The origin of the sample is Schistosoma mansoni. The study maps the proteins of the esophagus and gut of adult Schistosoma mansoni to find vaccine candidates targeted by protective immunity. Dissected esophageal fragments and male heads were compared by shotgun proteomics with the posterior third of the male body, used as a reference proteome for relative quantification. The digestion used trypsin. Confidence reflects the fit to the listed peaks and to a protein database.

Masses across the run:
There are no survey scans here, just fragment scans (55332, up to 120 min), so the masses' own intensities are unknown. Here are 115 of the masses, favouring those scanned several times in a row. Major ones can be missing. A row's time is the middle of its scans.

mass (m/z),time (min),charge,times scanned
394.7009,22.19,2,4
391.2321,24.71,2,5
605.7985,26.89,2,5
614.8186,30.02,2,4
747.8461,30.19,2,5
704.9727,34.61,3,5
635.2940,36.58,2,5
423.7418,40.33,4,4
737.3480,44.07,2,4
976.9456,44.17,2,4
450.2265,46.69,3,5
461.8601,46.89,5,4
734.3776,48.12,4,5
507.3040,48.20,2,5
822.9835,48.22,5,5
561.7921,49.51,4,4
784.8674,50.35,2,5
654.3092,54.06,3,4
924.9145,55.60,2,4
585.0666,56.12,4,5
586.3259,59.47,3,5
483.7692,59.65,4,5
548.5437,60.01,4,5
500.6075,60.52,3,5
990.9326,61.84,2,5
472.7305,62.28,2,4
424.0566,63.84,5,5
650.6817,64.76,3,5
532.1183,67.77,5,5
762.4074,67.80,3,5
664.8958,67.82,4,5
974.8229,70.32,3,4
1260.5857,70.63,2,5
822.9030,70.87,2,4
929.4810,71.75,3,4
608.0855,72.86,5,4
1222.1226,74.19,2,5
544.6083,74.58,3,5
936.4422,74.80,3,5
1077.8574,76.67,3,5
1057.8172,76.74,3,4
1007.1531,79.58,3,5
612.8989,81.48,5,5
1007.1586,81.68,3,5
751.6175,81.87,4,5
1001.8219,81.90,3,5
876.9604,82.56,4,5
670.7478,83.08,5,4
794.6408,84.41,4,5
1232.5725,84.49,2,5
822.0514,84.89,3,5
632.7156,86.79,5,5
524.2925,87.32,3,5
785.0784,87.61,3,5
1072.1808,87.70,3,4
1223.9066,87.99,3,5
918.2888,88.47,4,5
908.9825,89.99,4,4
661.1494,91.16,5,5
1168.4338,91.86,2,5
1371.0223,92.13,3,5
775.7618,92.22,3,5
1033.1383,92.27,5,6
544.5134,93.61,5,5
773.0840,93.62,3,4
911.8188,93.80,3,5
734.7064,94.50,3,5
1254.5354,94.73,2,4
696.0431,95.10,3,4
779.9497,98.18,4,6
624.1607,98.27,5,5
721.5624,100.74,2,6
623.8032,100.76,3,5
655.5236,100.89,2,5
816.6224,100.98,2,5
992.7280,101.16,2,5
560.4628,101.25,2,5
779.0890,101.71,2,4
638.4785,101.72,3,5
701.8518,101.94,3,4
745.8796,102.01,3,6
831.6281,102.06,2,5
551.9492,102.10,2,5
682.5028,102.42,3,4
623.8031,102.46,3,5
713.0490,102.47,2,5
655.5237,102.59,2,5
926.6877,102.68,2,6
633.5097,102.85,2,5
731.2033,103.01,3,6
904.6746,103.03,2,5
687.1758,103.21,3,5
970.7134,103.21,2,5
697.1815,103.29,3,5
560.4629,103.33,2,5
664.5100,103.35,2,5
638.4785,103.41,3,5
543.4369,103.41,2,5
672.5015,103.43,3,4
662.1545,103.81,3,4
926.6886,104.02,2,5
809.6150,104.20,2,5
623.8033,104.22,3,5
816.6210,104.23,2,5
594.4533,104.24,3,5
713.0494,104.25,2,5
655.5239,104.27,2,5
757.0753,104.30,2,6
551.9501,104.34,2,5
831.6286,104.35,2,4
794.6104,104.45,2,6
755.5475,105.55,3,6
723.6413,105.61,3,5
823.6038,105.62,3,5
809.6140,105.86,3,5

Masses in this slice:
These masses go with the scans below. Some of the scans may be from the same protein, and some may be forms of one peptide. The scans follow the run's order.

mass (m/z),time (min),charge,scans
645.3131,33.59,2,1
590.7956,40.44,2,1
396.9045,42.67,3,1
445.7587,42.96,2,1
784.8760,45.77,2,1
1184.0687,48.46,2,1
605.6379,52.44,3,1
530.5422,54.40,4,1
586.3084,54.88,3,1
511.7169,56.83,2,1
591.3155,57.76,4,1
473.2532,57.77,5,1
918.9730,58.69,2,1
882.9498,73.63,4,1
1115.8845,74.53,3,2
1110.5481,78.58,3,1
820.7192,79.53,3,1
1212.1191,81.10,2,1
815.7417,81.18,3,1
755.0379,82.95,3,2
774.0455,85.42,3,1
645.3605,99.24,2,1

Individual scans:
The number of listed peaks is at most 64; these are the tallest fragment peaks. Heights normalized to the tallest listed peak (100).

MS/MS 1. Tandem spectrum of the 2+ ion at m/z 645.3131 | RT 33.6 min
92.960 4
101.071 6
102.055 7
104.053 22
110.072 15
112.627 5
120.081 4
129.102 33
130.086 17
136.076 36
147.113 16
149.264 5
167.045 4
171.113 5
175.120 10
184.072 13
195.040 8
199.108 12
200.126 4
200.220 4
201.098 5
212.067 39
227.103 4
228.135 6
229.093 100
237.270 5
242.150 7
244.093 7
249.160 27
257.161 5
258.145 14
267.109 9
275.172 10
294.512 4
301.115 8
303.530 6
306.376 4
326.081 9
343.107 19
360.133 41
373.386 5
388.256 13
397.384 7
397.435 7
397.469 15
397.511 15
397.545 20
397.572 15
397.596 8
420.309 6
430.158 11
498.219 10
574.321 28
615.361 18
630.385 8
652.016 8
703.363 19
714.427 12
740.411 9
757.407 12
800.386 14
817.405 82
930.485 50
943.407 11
Top hit: NNMINEGELQK - 99%
Source protein: Vesicle docking protein P115, putative (A0A3Q0KST3)
Annotated peaks:
229.093 → b2
817.405 → y7
930.485 → y8
360.133 → b3
212.067 → b2-NH3
129.102 → y1-H2O
574.321 → y5
104.053 → imm. M
703.363 → y6
343.107 → b3-NH3
130.086 → y1-NH3
147.113 → y1
800.386 → y7-NH3
258.145 → y2-NH3
388.256 → y3
430.158 → internal NEGE
275.172 → y2
301.115 → internal NEG
242.150 → internal LQ
244.093 → internal NE
102.055 → imm. E
101.071 → imm. Q
228.135 → internal IN
257.161 → y2-H2O
201.098 → a2

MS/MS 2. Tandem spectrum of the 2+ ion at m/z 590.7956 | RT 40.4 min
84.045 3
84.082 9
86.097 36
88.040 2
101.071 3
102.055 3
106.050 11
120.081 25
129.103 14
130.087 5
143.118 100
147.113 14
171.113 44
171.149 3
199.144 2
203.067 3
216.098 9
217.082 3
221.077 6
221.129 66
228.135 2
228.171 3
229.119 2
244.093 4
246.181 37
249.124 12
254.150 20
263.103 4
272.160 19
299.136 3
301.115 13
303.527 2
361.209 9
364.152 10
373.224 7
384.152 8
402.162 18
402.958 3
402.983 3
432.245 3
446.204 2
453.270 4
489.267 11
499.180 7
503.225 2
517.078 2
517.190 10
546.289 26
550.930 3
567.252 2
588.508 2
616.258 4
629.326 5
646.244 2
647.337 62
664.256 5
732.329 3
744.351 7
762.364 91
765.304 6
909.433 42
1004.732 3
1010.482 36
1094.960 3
Top hit: GITFDTGGADVK - 99%
Source protein: Leucine aminopeptidase (M17 family) (A0A3Q0KDV4)
Annotated peaks:
143.118 → a2
762.364 → y8
221.129 → internal TF-CO
647.337 → y7
171.113 → b2
909.433 → y9
246.181 → y2
1010.482 → y10
86.097 → imm. L/I
546.289 → y6
120.081 → imm. F
254.150 → b3-H2O
272.160 → b3
129.103 → y1-H2O
147.113 → y1
301.115 → internal GGAD
249.124 → internal TF
489.267 → y5
364.152 → internal TFD
216.098 → internal TGG
84.082 → imm. K-NH3
361.209 → y3
744.351 → y8-H2O
130.087 → y1-NH3
629.326 → y7-H2O
263.103 → internal FD
244.093 → internal GAD
217.082 → internal DT
228.171 → y2-H2O
432.245 → y4
88.040 → imm. D

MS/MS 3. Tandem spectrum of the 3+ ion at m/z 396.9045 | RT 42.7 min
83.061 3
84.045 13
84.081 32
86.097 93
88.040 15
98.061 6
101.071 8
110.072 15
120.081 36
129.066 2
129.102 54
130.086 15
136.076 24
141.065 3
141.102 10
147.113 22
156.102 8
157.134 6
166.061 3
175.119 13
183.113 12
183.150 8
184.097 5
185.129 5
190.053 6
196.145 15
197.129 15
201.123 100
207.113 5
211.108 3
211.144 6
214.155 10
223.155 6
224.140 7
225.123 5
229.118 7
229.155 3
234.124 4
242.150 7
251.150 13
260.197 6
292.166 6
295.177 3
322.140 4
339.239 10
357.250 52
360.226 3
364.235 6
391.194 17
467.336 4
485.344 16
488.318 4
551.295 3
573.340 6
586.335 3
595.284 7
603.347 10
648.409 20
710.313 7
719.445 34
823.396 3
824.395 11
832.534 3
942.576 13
Top hit: DLQLAYKPLK - 99%
Source protein: Leucine aminopeptidase (M17 family) (A0A3Q0KDV4)
Annotated peaks:
201.123 → a2
86.097 → imm. L/I
129.102 → y1-H2O
357.250 → y3
719.445 → y6
84.081 → imm. K-NH3
136.076 → imm. Y
147.113 → y1
648.409 → y5
485.344 → y4
88.040 → a1
130.086 → y1-NH3
84.045 → imm. Q-NH3
214.155 → internal LQ-CO
339.239 → y3-H2O
101.071 → imm. Q
183.150 → internal PL-CO
229.118 → b2
242.150 → internal LQ
260.197 → y2
292.166 → internal YK
211.144 → internal PL
157.134 → internal LA-CO
185.129 → internal LA
467.336 → y4-H2O
360.226 → y6²⁺
832.534 → y7
211.108 → b2-H2O
Probable co-eluting peptide: ILHIDGFSER/3 at m/z 396.21, with y1 175.119, b3 364.235, y3 391.194, y5 595.284, y6 710.313, y7 823.396

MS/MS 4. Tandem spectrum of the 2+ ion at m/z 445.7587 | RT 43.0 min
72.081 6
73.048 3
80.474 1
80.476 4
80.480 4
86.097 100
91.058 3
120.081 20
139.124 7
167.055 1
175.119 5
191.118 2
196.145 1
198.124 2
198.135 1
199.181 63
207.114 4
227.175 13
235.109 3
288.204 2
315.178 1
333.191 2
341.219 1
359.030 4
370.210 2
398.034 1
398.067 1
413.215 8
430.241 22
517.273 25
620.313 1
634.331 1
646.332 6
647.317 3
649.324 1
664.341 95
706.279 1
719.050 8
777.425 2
Top hit: LIFSPTGR - 99%
Source protein: Leucine aminopeptidase (M17 family) (A0A3Q0KDV4)
Annotated peaks:
86.097 → imm. L/I
664.341 → y6
199.181 → a2
517.273 → y5
430.241 → y4
120.081 → imm. F
227.175 → b2
413.215 → y4-NH3
646.332 → y6-H2O
175.119 → y1
207.114 → y4-NH3²⁺
647.317 → y6-NH3
235.109 → internal FS
777.425 → y7
333.191 → y3
315.178 → y3-H2O

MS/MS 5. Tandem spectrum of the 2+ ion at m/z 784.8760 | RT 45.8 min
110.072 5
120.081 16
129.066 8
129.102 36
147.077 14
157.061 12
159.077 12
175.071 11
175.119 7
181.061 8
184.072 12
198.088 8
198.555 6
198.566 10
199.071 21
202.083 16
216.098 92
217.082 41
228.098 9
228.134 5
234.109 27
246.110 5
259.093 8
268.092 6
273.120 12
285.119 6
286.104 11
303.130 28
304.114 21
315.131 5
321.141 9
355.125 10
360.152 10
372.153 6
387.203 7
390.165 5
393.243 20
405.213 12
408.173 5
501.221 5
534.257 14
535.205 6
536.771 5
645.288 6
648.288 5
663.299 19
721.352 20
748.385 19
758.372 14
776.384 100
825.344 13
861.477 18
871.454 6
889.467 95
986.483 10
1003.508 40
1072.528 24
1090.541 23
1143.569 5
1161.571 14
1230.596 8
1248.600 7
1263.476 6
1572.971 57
Top hit: KFEEELLNSASSQS - 99%
Source protein: Cytochrome c oxidase assembly factor 6 homolog (A0A3Q0KLZ7)
Annotated peaks:
776.384 → b6
889.467 → b7
216.098 → y2-H2O
217.082 → y2-NH3
1003.508 → b8
303.130 → y3-H2O
234.109 → y2
1072.528 → b9-H2O
1090.541 → b9
304.114 → y3-NH3
663.299 → b5
748.385 → a6
861.477 → a7
202.083 → internal NS
120.081 → imm. F
147.077 → internal SS-CO
758.372 → b6-H2O
1161.571 → b10
534.257 → b4
157.061 → internal SS-H2O
184.072 → internal NS-H2O
405.213 → b3
159.077 → internal SA
273.120 → internal NSA
175.071 → internal SS
360.152 → internal NSAS
986.483 → b8-NH3
228.098 → internal SAS-H2O
321.141 → y3
259.093 → internal EE
1230.596 → b11-H2O
1248.600 → b11
387.203 → b3-H2O
871.454 → b7-H2O
535.205 → internal FEEE
645.288 → b5-H2O
1143.569 → b10-H2O
228.134 → internal LN
246.110 → internal SAS
501.221 → internal EEEL
536.771 → b9-H2O²⁺
390.165 → y4-H2O
408.173 → y4

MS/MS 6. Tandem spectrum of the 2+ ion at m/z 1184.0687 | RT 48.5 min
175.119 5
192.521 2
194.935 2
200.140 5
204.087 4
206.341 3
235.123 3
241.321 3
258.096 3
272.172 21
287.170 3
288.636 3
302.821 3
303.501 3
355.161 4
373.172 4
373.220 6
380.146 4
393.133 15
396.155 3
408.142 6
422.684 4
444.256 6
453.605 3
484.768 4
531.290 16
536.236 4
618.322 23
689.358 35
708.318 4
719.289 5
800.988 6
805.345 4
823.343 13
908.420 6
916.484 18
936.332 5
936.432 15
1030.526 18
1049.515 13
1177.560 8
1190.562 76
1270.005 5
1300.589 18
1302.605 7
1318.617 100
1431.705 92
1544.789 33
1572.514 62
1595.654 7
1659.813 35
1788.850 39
Top hit: AKSEYEDLLQC[Carbamidomethyl]NNLASSATPR - 99%
Source protein: Leucine aminopeptidase (M17 family) (A0A3Q0KDV4)
Annotated peaks:
1318.617 → y12
1431.705 → y13
1190.562 → y11
1788.850 → y16
689.358 → y7
1659.813 → y15
1544.789 → y14
618.322 → y6
272.172 → y2
916.484 → y9
1030.526 → y10
531.290 → y5
936.432 → b8
1049.515 → b9
823.343 → b7
408.142 → internal YED
373.220 → y3
444.256 → y4
175.119 → y1
200.140 → b2
380.146 → internal SEY
805.345 → b7-H2O
708.318 → b6
287.170 → b3

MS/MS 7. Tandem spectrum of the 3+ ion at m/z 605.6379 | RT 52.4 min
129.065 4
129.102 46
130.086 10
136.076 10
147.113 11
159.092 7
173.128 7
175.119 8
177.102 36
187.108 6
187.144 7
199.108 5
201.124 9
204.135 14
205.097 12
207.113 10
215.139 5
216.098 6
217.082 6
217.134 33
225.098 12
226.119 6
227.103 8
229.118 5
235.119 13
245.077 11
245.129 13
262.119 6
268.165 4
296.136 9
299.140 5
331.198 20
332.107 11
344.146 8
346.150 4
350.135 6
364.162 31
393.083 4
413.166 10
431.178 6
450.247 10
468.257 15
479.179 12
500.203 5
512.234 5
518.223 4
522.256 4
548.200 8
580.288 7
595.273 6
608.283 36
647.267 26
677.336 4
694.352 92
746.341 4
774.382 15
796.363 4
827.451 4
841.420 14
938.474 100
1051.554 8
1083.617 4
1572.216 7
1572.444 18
Top hit: FSDEVSVIPFPEHPSK - 99%
Source protein: Leucine aminopeptidase (M17 family) (A0A3Q0KDV4)
Annotated peaks:
938.474 → y8
694.352 → y6
129.102 → y1-H2O
608.283 → internal PFPEH
217.134 → internal PF-CO
364.162 → internal PEH
647.267 → b6-H2O
331.198 → y3
468.257 → y4
841.420 → y7
245.129 → internal PF
235.119 → internal HP
479.179 → b4
332.107 → internal SDE
147.113 → y1
245.077 → internal DE
207.113 → a2
450.247 → y4-H2O
130.086 → y1-NH3
201.124 → internal EV-CO
227.103 → internal PE
344.146 → internal DEV
1051.554 → y9
431.178 → internal SDEV
226.119 → y4-NH3²⁺
217.082 → internal DE-CO
187.108 → internal VS
350.135 → b3
229.118 → internal EV
199.108 → internal PE-CO
746.341 → b7-H2O
346.150 → internal PEH-H2O

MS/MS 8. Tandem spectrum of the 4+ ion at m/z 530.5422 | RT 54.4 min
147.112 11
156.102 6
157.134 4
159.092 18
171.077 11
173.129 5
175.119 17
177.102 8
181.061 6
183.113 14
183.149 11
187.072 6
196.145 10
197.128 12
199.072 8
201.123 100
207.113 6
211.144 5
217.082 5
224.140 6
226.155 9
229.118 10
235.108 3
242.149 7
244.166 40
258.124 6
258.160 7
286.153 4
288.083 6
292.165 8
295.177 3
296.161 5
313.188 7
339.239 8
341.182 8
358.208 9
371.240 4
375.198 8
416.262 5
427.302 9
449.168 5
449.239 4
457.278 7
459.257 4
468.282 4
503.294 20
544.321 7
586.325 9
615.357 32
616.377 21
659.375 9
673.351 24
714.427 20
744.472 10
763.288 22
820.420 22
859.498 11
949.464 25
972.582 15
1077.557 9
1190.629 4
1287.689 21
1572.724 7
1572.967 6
Relative to scan 3, the neutral mass is about 930.45 Da heavier. The peaks in common include that scan's b2 and y1. Moved by the same mass: that scan's y2 to 1190.629 (y10 here), y3 to 1287.689 (y11 here).
Top hit: DLQLAYKPLKEFSEVNPK - 99%
Source protein: Leucine aminopeptidase (M17 family) (A0A3Q0KDV4)
Annotated peaks:
201.123 → a2
244.166 → y2
949.464 → y8
673.351 → y6
820.420 → y7
1287.689 → y11
147.112 → y1
229.118 → b2
586.325 → y5
226.155 → y2-H2O
358.208 → y3
1077.557 → y9
339.239 → internal KPL
341.182 → y3-NH3
457.278 → y4
313.188 → internal QLA
468.282 → internal PLKE
1190.629 → y10

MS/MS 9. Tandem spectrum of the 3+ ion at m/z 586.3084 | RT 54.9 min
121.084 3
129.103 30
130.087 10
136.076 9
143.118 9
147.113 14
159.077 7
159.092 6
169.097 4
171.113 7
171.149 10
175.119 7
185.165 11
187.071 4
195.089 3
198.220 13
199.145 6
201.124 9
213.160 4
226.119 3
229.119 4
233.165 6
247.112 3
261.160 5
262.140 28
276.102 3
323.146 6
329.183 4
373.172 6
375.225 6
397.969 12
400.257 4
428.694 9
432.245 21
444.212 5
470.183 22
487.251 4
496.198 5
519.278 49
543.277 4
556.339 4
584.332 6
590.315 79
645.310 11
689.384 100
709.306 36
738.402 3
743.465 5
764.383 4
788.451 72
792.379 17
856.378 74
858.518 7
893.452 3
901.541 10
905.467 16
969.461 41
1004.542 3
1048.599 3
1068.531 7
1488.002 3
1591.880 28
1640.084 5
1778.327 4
Top hit: GHQM[Oxidation]PAAFLVVASGLDK - 99%
Source protein: Leucine aminopeptidase (M17 family) (A0A3Q0KDV4)
Annotated peaks:
689.384 → y7
590.315 → y6
856.378 → b8
788.451 → y8
519.278 → y5
969.461 → b9
709.306 → b7
129.103 → y1-H2O
262.140 → y2
470.183 → b4
432.245 → y4
792.379 → b8-CH4SO
905.467 → b9-CH4SO
147.113 → y1
185.165 → internal LV-CO
645.310 → b7-CH4SO
901.541 → y9
130.087 → y1-NH3
171.149 → internal VV-CO
428.694 → b8²⁺
143.118 → internal VA-CO
201.124 → internal LD-CO
159.077 → internal AS
1068.531 → b10
171.113 → internal VA
373.172 → internal SGLD
199.145 → internal VV
375.225 → y3
323.146 → b3
233.165 → internal FL-CO
261.160 → internal FL
229.119 → internal LD
213.160 → internal LV
329.183 → internal ASGL
169.097 → internal PA
1048.599 → y10
195.089 → b2
276.102 → internal QM[Oxidation]

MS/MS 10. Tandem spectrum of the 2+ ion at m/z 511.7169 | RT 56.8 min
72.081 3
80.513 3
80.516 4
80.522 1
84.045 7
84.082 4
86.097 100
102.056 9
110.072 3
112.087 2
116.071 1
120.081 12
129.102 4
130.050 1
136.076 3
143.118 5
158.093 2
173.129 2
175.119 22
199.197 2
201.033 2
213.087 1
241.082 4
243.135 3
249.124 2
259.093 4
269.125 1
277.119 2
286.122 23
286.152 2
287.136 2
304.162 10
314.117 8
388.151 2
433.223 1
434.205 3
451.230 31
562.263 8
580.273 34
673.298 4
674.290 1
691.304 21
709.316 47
Top hit: C[Pyro-carbamidomethyl]GIEEFER - 75%
Source protein: a variant or close relative of Glutathione transferase (G4M1D8), if the peptide is right
Annotated peaks:
86.097 → imm. L/I
709.316 → y5
580.273 → y4
451.230 → y3
286.122 → a3
175.119 → y1
691.304 → y5-H2O
120.081 → imm. F
304.162 → y2
102.056 → imm. E
314.117 → b3
562.263 → y4-H2O
84.045 → imm. E-H2O
259.093 → internal EE
241.082 → internal EE-H2O
243.135 → internal IE
434.205 → y3-NH3
277.119 → internal EF
158.093 → y1-NH3
201.033 → b2
287.136 → y2-NH3
249.124 → internal EF-CO
286.152 → y2-H2O
112.087 → imm. R-NH3
433.223 → y3-H2O

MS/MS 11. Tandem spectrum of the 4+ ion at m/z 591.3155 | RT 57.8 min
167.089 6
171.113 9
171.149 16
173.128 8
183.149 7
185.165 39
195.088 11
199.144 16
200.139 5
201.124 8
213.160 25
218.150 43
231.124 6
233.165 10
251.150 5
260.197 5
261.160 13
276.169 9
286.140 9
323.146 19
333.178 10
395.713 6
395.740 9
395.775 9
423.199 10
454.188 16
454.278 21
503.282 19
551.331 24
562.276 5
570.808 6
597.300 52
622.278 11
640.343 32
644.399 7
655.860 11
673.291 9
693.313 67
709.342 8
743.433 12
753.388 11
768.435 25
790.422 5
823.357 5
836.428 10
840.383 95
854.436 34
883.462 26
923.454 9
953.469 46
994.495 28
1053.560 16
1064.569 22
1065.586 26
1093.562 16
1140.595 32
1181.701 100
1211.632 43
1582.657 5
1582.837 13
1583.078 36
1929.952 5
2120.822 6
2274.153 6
Top hit: GHQMPAAFLVVASGLDKHGLDAK - 99%
Source protein: Leucine aminopeptidase (M17 family) (A0A3Q0KDV4)
Annotated peaks:
840.383 → b8
693.313 → b7
953.469 → b9
218.150 → y2
1211.632 → y12
1140.595 → y11
640.343 → y6
883.462 → y8
768.435 → y7
323.146 → b3
503.282 → y5
454.188 → b4
1053.560 → y10
199.144 → internal VV
171.149 → internal VV-CO
261.160 → internal FL
195.088 → b2
655.860 → y13²⁺
622.278 → b6
233.165 → internal FL-CO
333.178 → y3
423.199 → internal HGLD
171.113 → internal VA
286.140 → internal GLD
201.124 → y2-NH3
570.808 → y11²⁺
167.089 → y3²⁺
823.357 → b8-NH3
200.139 → y2-H2O
Probable co-eluting peptide: VLFSFNPITGVPSHEK/3 at m/z 591.32, with b2 213.160, y5 597.300, y7 753.388, y8 854.436, y10 1064.569

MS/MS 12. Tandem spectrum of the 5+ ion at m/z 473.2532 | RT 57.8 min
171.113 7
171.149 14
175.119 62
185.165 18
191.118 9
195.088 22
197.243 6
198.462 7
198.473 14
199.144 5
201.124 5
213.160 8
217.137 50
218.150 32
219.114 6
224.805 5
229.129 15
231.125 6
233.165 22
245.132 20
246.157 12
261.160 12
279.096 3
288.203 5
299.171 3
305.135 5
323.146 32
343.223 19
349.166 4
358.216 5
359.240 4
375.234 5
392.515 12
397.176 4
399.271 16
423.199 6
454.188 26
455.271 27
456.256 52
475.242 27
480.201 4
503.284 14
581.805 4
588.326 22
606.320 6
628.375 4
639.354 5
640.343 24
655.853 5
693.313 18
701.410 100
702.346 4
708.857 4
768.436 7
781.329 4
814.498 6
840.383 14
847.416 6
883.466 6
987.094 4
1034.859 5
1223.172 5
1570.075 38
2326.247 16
The same neutral mass as scan 11, in a different charge state and at about the same time. The peaks in common include that scan's b7, b8, y2, y5, y6, y7, y8 and y13²⁺.
Top hit: GHQMPAAFLVVASGLDKHGLDAK - 99%
Source protein: Leucine aminopeptidase (M17 family) (A0A3Q0KDV4)
Annotated peaks:
218.150 → y2
323.146 → b3
454.188 → b4
640.343 → y6
195.088 → b2
693.313 → b7
503.284 → y5
840.383 → b8
768.436 → y7
606.320 → y12²⁺
883.466 → y8
423.199 → internal HGLD
655.853 → y13²⁺
201.124 → y2-NH3
305.135 → b3-H2O

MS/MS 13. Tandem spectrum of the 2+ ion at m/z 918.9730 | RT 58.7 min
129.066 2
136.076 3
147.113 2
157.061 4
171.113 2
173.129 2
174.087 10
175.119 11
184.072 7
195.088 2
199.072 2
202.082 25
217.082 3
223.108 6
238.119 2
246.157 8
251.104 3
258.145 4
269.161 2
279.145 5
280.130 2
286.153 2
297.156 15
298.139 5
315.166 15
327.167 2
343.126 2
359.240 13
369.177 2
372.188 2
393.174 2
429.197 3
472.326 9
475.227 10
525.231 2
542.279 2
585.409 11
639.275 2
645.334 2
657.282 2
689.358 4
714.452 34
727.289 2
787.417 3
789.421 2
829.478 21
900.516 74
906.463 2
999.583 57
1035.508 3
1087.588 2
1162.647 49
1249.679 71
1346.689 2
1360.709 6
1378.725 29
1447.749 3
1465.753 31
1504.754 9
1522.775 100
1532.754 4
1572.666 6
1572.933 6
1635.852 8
Top hit: NSIGSESYVADEIIIAR - 99%
Source protein: Leucine aminopeptidase (M17 family) (A0A3Q0KDV4)
Annotated peaks:
1522.775 → y14
900.516 → y8
1249.679 → y11
999.583 → y9
1162.647 → y10
714.452 → y6
1465.753 → y13
1378.725 → y12
202.082 → b2
829.478 → y7
297.156 → b3-H2O
315.166 → b3
359.240 → y3
175.119 → y1
585.409 → y5
174.087 → a2
1504.754 → y14-H2O
472.326 → y4
246.157 → y2
1635.852 → y15
184.072 → b2-H2O
223.108 → internal SY-CO
1360.709 → y12-H2O
298.139 → b3-NH3
258.145 → internal SIG
251.104 → internal SY
217.082 → internal SE
136.076 → imm. Y
429.197 → internal ADEI
1447.749 → y13-H2O
657.282 → b7-H2O
372.188 → b4
199.072 → internal SE-H2O
171.113 → internal IG

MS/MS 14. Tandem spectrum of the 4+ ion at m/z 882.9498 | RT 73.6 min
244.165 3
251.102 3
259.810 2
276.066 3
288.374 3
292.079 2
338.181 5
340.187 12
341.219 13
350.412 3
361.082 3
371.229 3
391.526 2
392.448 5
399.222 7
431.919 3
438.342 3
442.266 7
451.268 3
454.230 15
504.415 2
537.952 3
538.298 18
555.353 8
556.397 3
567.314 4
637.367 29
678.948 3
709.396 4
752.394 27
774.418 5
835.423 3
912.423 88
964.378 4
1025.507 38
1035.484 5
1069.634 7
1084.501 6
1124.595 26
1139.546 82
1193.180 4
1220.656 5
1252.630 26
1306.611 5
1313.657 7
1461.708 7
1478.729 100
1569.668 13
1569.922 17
Top hit: AKELITGISRPSYMIMC[Carbamidomethyl]VPEINLC[Carbamidomethyl]DVSLYR - 90%
Source protein: Glutathione transferase (G4M1D8)
Annotated peaks:
1478.729 → y12
912.423 → y7
1139.546 → y9
1025.507 → y8
637.367 → y5
752.394 → y6
1252.630 → y10
538.298 → y4
454.230 → internal PEIN
341.219 → internal INL
340.187 → internal PEI
555.353 → b5
1461.708 → y12-NH3
442.266 → b4
1069.634 → b10
338.181 → y2
774.418 → b14²⁺
567.314 → internal PEINL
835.423 → b22³⁺
451.268 → y3
371.229 → internal KEL
276.066 → internal C[Carbamidomethyl]D
251.102 → internal SY
292.079 → internal MC[Carbamidomethyl]

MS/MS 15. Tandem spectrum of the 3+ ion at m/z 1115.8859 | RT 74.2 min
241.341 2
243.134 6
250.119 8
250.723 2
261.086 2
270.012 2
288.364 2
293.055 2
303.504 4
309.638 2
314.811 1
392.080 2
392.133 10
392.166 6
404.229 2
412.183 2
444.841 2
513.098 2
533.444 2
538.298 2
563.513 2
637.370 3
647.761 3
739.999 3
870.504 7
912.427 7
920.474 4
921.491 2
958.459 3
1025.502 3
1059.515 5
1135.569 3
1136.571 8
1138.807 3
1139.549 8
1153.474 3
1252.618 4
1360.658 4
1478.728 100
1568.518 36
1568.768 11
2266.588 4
Top hit: ELITGISRPSYM[Oxidation]IMC[Carbamidomethyl]VPEINLC[Carbamidomethyl]DVSLYR - 45%; ELITGISRPSYMIM[Oxidation]C[Carbamidomethyl]VPEINLC[Carbamidomethyl]DVSLYR - 45%
Localization is not certain.
Source protein: Glutathione transferase (G4M1D8)
Annotated peaks under the best match:
1478.728 → y12
1139.549 → y9
870.504 → b8
912.427 → y7
243.134 → b2
392.166 → internal M[Oxidation]IM
1025.502 → y8
637.370 → y5
538.298 → y4

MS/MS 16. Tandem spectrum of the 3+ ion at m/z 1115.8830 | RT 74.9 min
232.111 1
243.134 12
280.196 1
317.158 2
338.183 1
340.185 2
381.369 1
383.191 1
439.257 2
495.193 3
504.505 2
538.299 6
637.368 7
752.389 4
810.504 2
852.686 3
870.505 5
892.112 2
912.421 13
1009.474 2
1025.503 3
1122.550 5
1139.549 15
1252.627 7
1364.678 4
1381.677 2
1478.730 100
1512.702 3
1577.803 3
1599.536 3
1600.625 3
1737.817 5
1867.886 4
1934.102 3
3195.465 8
Relative to scan 14, this peptide measures about 183.14 Da lighter. Shared peaks include scan 14's y4, y5, y6, y7, y8, y9, y10 and y12.
Top hit: ELITGISRPSYM[Oxidation]IMC[Carbamidomethyl]VPEINLC[Carbamidomethyl]DVSLYR - 90%; ELITGISRPSYMIM[Oxidation]C[Carbamidomethyl]VPEINLC[Carbamidomethyl]DVSLYR - 5%
Localization is not certain.
Source protein: Glutathione transferase (G4M1D8)
Annotated peaks under the best match:
1478.730 → y12
1139.549 → y9
912.421 → y7
243.134 → b2
1252.627 → y10
637.368 → y5
538.299 → y4
870.505 → b8
1737.817 → y14
752.389 → y6
1364.678 → b12
1867.886 → b16
495.193 → internal PSYM[Oxidation]
1577.803 → y13
1025.503 → y8
1381.677 → y11
439.257 → b4-H2O
340.185 → internal PEI
338.183 → y2

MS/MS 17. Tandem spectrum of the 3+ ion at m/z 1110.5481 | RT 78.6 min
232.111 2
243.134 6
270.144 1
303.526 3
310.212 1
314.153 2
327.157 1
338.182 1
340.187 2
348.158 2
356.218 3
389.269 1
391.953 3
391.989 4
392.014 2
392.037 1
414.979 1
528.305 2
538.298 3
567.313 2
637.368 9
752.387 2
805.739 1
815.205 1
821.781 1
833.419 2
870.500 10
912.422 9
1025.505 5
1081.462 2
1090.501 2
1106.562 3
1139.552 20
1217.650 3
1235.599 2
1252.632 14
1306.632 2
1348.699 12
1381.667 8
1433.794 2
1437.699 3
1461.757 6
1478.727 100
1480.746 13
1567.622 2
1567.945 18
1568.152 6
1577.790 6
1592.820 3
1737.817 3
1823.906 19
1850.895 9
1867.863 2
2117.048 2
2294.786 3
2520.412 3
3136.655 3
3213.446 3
Compared with scan 16, this peptide measures about 16.00 Da lighter. Recurring here: scan 16's y7, y8, y9, y10, y11, y12, y13 and y14. Shifted by that mass: scan 16's b12 to 1348.699.
Top hit: ELITGISRPSYMIMC[Carbamidomethyl]VPEINLC[Carbamidomethyl]DVSLYR - 99%
Source protein: Glutathione transferase (G4M1D8)
Annotated peaks:
1478.727 → y12
1139.552 → y9
1252.632 → y10
1348.699 → b12
870.500 → b8
637.368 → y5
912.422 → y7
1381.667 → y11
1461.757 → b13
1577.790 → y13
243.134 → b2
1025.505 → y8
1737.817 → y14
356.218 → b3
1217.650 → b11
538.298 → y4
1592.820 → b14
1235.599 → y10-NH3
340.187 → internal PEI
567.313 → internal PEINL
348.158 → internal PSY
752.387 → y6
338.182 → y2

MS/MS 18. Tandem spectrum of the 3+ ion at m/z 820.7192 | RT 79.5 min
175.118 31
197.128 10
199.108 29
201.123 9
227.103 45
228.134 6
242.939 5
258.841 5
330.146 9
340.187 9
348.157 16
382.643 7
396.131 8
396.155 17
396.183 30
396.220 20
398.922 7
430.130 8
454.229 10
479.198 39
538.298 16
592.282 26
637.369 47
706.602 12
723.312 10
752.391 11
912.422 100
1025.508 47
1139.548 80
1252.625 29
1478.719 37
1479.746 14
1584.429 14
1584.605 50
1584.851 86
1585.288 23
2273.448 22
Against scan 17, this peptide measures about 869.49 Da lighter. Shared peaks include scan 17's y4, y5, y6, y7, y8, y9, y10 and y12. Moved by the same mass: that scan's b11 to 348.157 (b3 here), b13 to 592.282 (b5 here).
Top hit: PSYMIMC[Carbamidomethyl]VPEINLC[Carbamidomethyl]DVSLYR - 99%
Source protein: Glutathione transferase (G4M1D8)
Annotated peaks:
912.422 → y7
1139.548 → y9
1025.508 → y8
637.369 → y5
227.103 → internal PE
479.198 → b4
1478.719 → y12
175.118 → y1
1252.625 → y10
199.108 → internal PE-CO
592.282 → b5
348.157 → b3
538.298 → y4
752.391 → y6
197.128 → internal VP
723.312 → b6
454.229 → internal PEIN
330.146 → b3-H2O
340.187 → internal PEI
201.123 → internal SL
228.134 → internal IN

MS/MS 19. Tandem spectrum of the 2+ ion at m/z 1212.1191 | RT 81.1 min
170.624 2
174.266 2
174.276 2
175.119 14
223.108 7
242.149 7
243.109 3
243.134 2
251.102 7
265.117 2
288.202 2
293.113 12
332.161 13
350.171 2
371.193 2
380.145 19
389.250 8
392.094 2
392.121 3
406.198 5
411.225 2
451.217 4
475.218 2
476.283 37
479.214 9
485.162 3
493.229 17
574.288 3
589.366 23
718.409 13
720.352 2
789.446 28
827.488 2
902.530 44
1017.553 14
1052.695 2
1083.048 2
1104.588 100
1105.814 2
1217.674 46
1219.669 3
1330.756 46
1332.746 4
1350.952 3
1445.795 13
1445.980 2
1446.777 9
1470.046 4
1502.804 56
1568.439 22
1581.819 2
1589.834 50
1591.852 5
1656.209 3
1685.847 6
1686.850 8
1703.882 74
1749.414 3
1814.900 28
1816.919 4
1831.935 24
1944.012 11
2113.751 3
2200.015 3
Top hit: VSYELQNSGDLISDIAEISTIR - 99%
Source protein: Leucine aminopeptidase (M17 family) (A0A3Q0KDV4)
Annotated peaks:
1104.588 → y10
1703.882 → y16
1502.804 → y14
1589.834 → y15
1330.756 → y12
1217.674 → y11
902.530 → y8
476.283 → y4
789.446 → y7
1814.900 → y17-NH3
1831.935 → y17
589.366 → y5
380.145 → internal SYE
493.229 → internal SYEL
1017.553 → y9
175.119 → y1
718.409 → y6
1445.795 → y13
332.161 → b3-H2O
293.113 → internal YE
479.214 → b4
1686.850 → y16-NH3
389.250 → y3
242.149 → internal LQ
223.108 → internal SY-CO
251.102 → internal SY
406.198 → internal YEL
451.217 → a4
243.109 → internal QN
574.288 → b5-H2O
350.171 → b3
720.352 → b6
288.202 → y2
265.117 → internal YE-CO
371.193 → internal ELQ
243.134 → internal EL

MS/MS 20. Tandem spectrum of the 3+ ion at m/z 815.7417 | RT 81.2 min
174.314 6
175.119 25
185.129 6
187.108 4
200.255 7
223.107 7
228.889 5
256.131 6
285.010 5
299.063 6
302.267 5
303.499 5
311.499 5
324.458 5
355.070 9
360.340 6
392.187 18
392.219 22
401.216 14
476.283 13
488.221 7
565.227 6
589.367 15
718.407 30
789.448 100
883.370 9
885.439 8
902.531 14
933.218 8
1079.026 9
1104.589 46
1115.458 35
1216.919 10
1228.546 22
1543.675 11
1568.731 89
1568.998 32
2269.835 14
Top hit: VSYELQNSGDLISDIAEISTIR, carrying a sodium ion in place of a proton (+21.982 Da) at an undetermined site - 40%
Source protein: Leucine aminopeptidase (M17 family) (A0A3Q0KDV4), if the peptide is right
Annotated peaks:
789.448 → y7
1104.589 → y10
1115.458 → b10
718.407 → y6
175.119 → y1
1228.546 → b11
589.367 → y5
902.531 → y8
476.283 → y4
1543.675 → b14
185.129 → internal IA
187.108 → b2

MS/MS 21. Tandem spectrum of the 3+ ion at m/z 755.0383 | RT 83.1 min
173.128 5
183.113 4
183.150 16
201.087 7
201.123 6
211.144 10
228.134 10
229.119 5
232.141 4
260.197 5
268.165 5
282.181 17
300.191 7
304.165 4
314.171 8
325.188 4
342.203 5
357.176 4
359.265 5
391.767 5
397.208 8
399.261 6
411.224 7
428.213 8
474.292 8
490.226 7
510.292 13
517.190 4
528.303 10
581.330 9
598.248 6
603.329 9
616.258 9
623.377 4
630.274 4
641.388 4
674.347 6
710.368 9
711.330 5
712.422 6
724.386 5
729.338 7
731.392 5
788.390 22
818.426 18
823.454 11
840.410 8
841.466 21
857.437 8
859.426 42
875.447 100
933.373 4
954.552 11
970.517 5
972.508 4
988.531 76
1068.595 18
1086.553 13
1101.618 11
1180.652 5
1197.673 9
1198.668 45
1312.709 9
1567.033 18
Top hit: FGVMEADNSLLNIANAIEEGR - 90%
Source protein: Leucine aminopeptidase (M17 family) (A0A3Q0KDV4)
Annotated peaks:
859.426 → y8
788.390 → y7
1086.553 → y10
1312.709 → y12
490.226 → y4
674.347 → y6
972.508 → y9
232.141 → y2
304.165 → b3
933.373 → b9-H2O

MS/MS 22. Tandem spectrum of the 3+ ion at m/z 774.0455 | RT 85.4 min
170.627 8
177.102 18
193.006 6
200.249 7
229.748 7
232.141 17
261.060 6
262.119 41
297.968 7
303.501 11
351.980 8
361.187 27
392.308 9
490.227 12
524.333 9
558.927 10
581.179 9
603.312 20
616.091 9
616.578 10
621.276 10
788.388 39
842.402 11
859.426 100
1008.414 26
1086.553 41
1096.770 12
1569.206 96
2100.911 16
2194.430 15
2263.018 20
Against scan 21, the neutral mass is about 57.02 Da heavier. Shared peaks include that scan's y2, y4, y7, y8 and y10. Moved by the same mass: that scan's b3 to 361.187.
Top hit: [Carbamidomethyl]-FGVMEADNSLLNIANAIEEGR - 70%
Source protein: Leucine aminopeptidase (M17 family) (A0A3Q0KDV4), if the peptide is right
Annotated peaks:
859.426 → y8
262.119 → b2
1086.553 → y10
788.388 → y7
361.187 → b3
1008.414 → b9
603.312 → y5
177.102 → a1
232.141 → y2
490.227 → y4
842.402 → y8-NH3
621.276 → b5

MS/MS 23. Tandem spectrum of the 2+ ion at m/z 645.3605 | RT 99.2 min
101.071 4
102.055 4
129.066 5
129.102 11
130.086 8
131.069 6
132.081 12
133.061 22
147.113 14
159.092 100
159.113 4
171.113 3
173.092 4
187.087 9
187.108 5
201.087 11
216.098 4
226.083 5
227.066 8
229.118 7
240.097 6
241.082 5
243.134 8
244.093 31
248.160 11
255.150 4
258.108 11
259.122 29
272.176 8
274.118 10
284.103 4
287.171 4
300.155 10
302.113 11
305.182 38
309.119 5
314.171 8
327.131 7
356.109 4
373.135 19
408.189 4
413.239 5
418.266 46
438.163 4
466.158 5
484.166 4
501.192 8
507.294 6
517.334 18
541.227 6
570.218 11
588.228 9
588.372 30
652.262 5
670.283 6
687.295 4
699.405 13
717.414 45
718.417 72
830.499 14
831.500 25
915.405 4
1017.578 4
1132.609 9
Top hit: not identified
Several fragments fit a peptide of similar m/z: DQEQSVLDWIEAVLGTK/3 at m/z 644.33, with y1 147.113, b2 244.093, y2 248.160, y3 305.182, b3 373.135, y4 418.266, b4 501.192, y5 517.334, b5 588.228, y6 588.372, b6 687.295, y7 717.414, y8 830.499, b8 915.405

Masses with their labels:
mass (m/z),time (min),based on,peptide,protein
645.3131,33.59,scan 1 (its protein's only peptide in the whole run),NNMINEGELQK,"Vesicle docking protein P115, putative (A0A3Q0KST3) (rests on one peptide)"
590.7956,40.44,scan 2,GITFDTGGADVK,Leucine aminopeptidase (M17 family) (A0A3Q0KDV4)
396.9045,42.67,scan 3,DLQLAYKPLK,Leucine aminopeptidase (M17 family) (A0A3Q0KDV4)
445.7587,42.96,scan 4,LIFSPTGR,Leucine aminopeptidase (M17 family) (A0A3Q0KDV4)
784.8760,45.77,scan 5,KFEEELLNSASSQS,Cytochrome c oxidase assembly factor 6 homolog (A0A3Q0KLZ7)
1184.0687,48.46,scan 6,AKSEYEDLLQC[Carbamidomethyl]NNLASSATPR,Leucine aminopeptidase (M17 family) (A0A3Q0KDV4)
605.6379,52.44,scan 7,FSDEVSVIPFPEHPSK,Leucine aminopeptidase (M17 family) (A0A3Q0KDV4)
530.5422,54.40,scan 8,DLQLAYKPLKEFSEVNPK,Leucine aminopeptidase (M17 family) (A0A3Q0KDV4)
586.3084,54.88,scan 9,GHQM[Oxidation]PAAFLVVASGLDK,Leucine aminopeptidase (M17 family) (A0A3Q0KDV4)
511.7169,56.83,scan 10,C[Pyro-carbamidomethyl]GIEEFER (uncertain),"a variant or close relative of Glutathione transferase (G4M1D8), if the peptide is right"
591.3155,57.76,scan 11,GHQMPAAFLVVASGLDKHGLDAK,Leucine aminopeptidase (M17 family) (A0A3Q0KDV4)
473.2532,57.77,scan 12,GHQMPAAFLVVASGLDKHGLDAK,Leucine aminopeptidase (M17 family) (A0A3Q0KDV4)
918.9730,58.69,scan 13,NSIGSESYVADEIIIAR,Leucine aminopeptidase (M17 family) (A0A3Q0KDV4)
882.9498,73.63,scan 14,AKELITGISRPSYMIMC[Carbamidomethyl]VPEINLC[Carbamidomethyl]DVSLYR,Glutathione transferase (G4M1D8)
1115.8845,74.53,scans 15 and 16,ELITGISRPSYM[Oxidation]IMC[Carbamidomethyl]VPEINLC[Carbamidomethyl]DVSLYR (site uncertain),Glutathione transferase (G4M1D8)
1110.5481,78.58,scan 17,ELITGISRPSYMIMC[Carbamidomethyl]VPEINLC[Carbamidomethyl]DVSLYR,Glutathione transferase (G4M1D8)
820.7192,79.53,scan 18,PSYMIMC[Carbamidomethyl]VPEINLC[Carbamidomethyl]DVSLYR,Glutathione transferase (G4M1D8)
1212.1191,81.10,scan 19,VSYELQNSGDLISDIAEISTIR,Leucine aminopeptidase (M17 family) (A0A3Q0KDV4)
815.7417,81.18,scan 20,VSYELQNSGDLISDIAEISTIR + a sodium ion in place of a proton (+21.982 Da) (site open) (only a guess),"Leucine aminopeptidase (M17 family) (A0A3Q0KDV4), if the peptide is right"
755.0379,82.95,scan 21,FGVMEADNSLLNIANAIEEGR,Leucine aminopeptidase (M17 family) (A0A3Q0KDV4)
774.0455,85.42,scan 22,[Carbamidomethyl]-FGVMEADNSLLNIANAIEEGR (uncertain),"Leucine aminopeptidase (M17 family) (A0A3Q0KDV4), if the peptide is right"
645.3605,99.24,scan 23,unassigned,-

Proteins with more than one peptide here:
- Scans 2, 3, 4, 6, 7, 8, 9, 11, 12, 13, 19 and 21: 11 peptides of Leucine aminopeptidase (M17 family) (A0A3Q0KDV4). These scans cover residues 36-69, 71-78, 162-182, 270-281, 325-341, 409-430 and 439-482 of its 523 residues. Scans 20 and 22 may belong here too.
- Scans 14, 15, 16, 17 and 18: 3 peptides of Glutathione transferase (G4M1D8). These scans cover residues 107-136 of its 241 residues. Scan 10 may belong here too.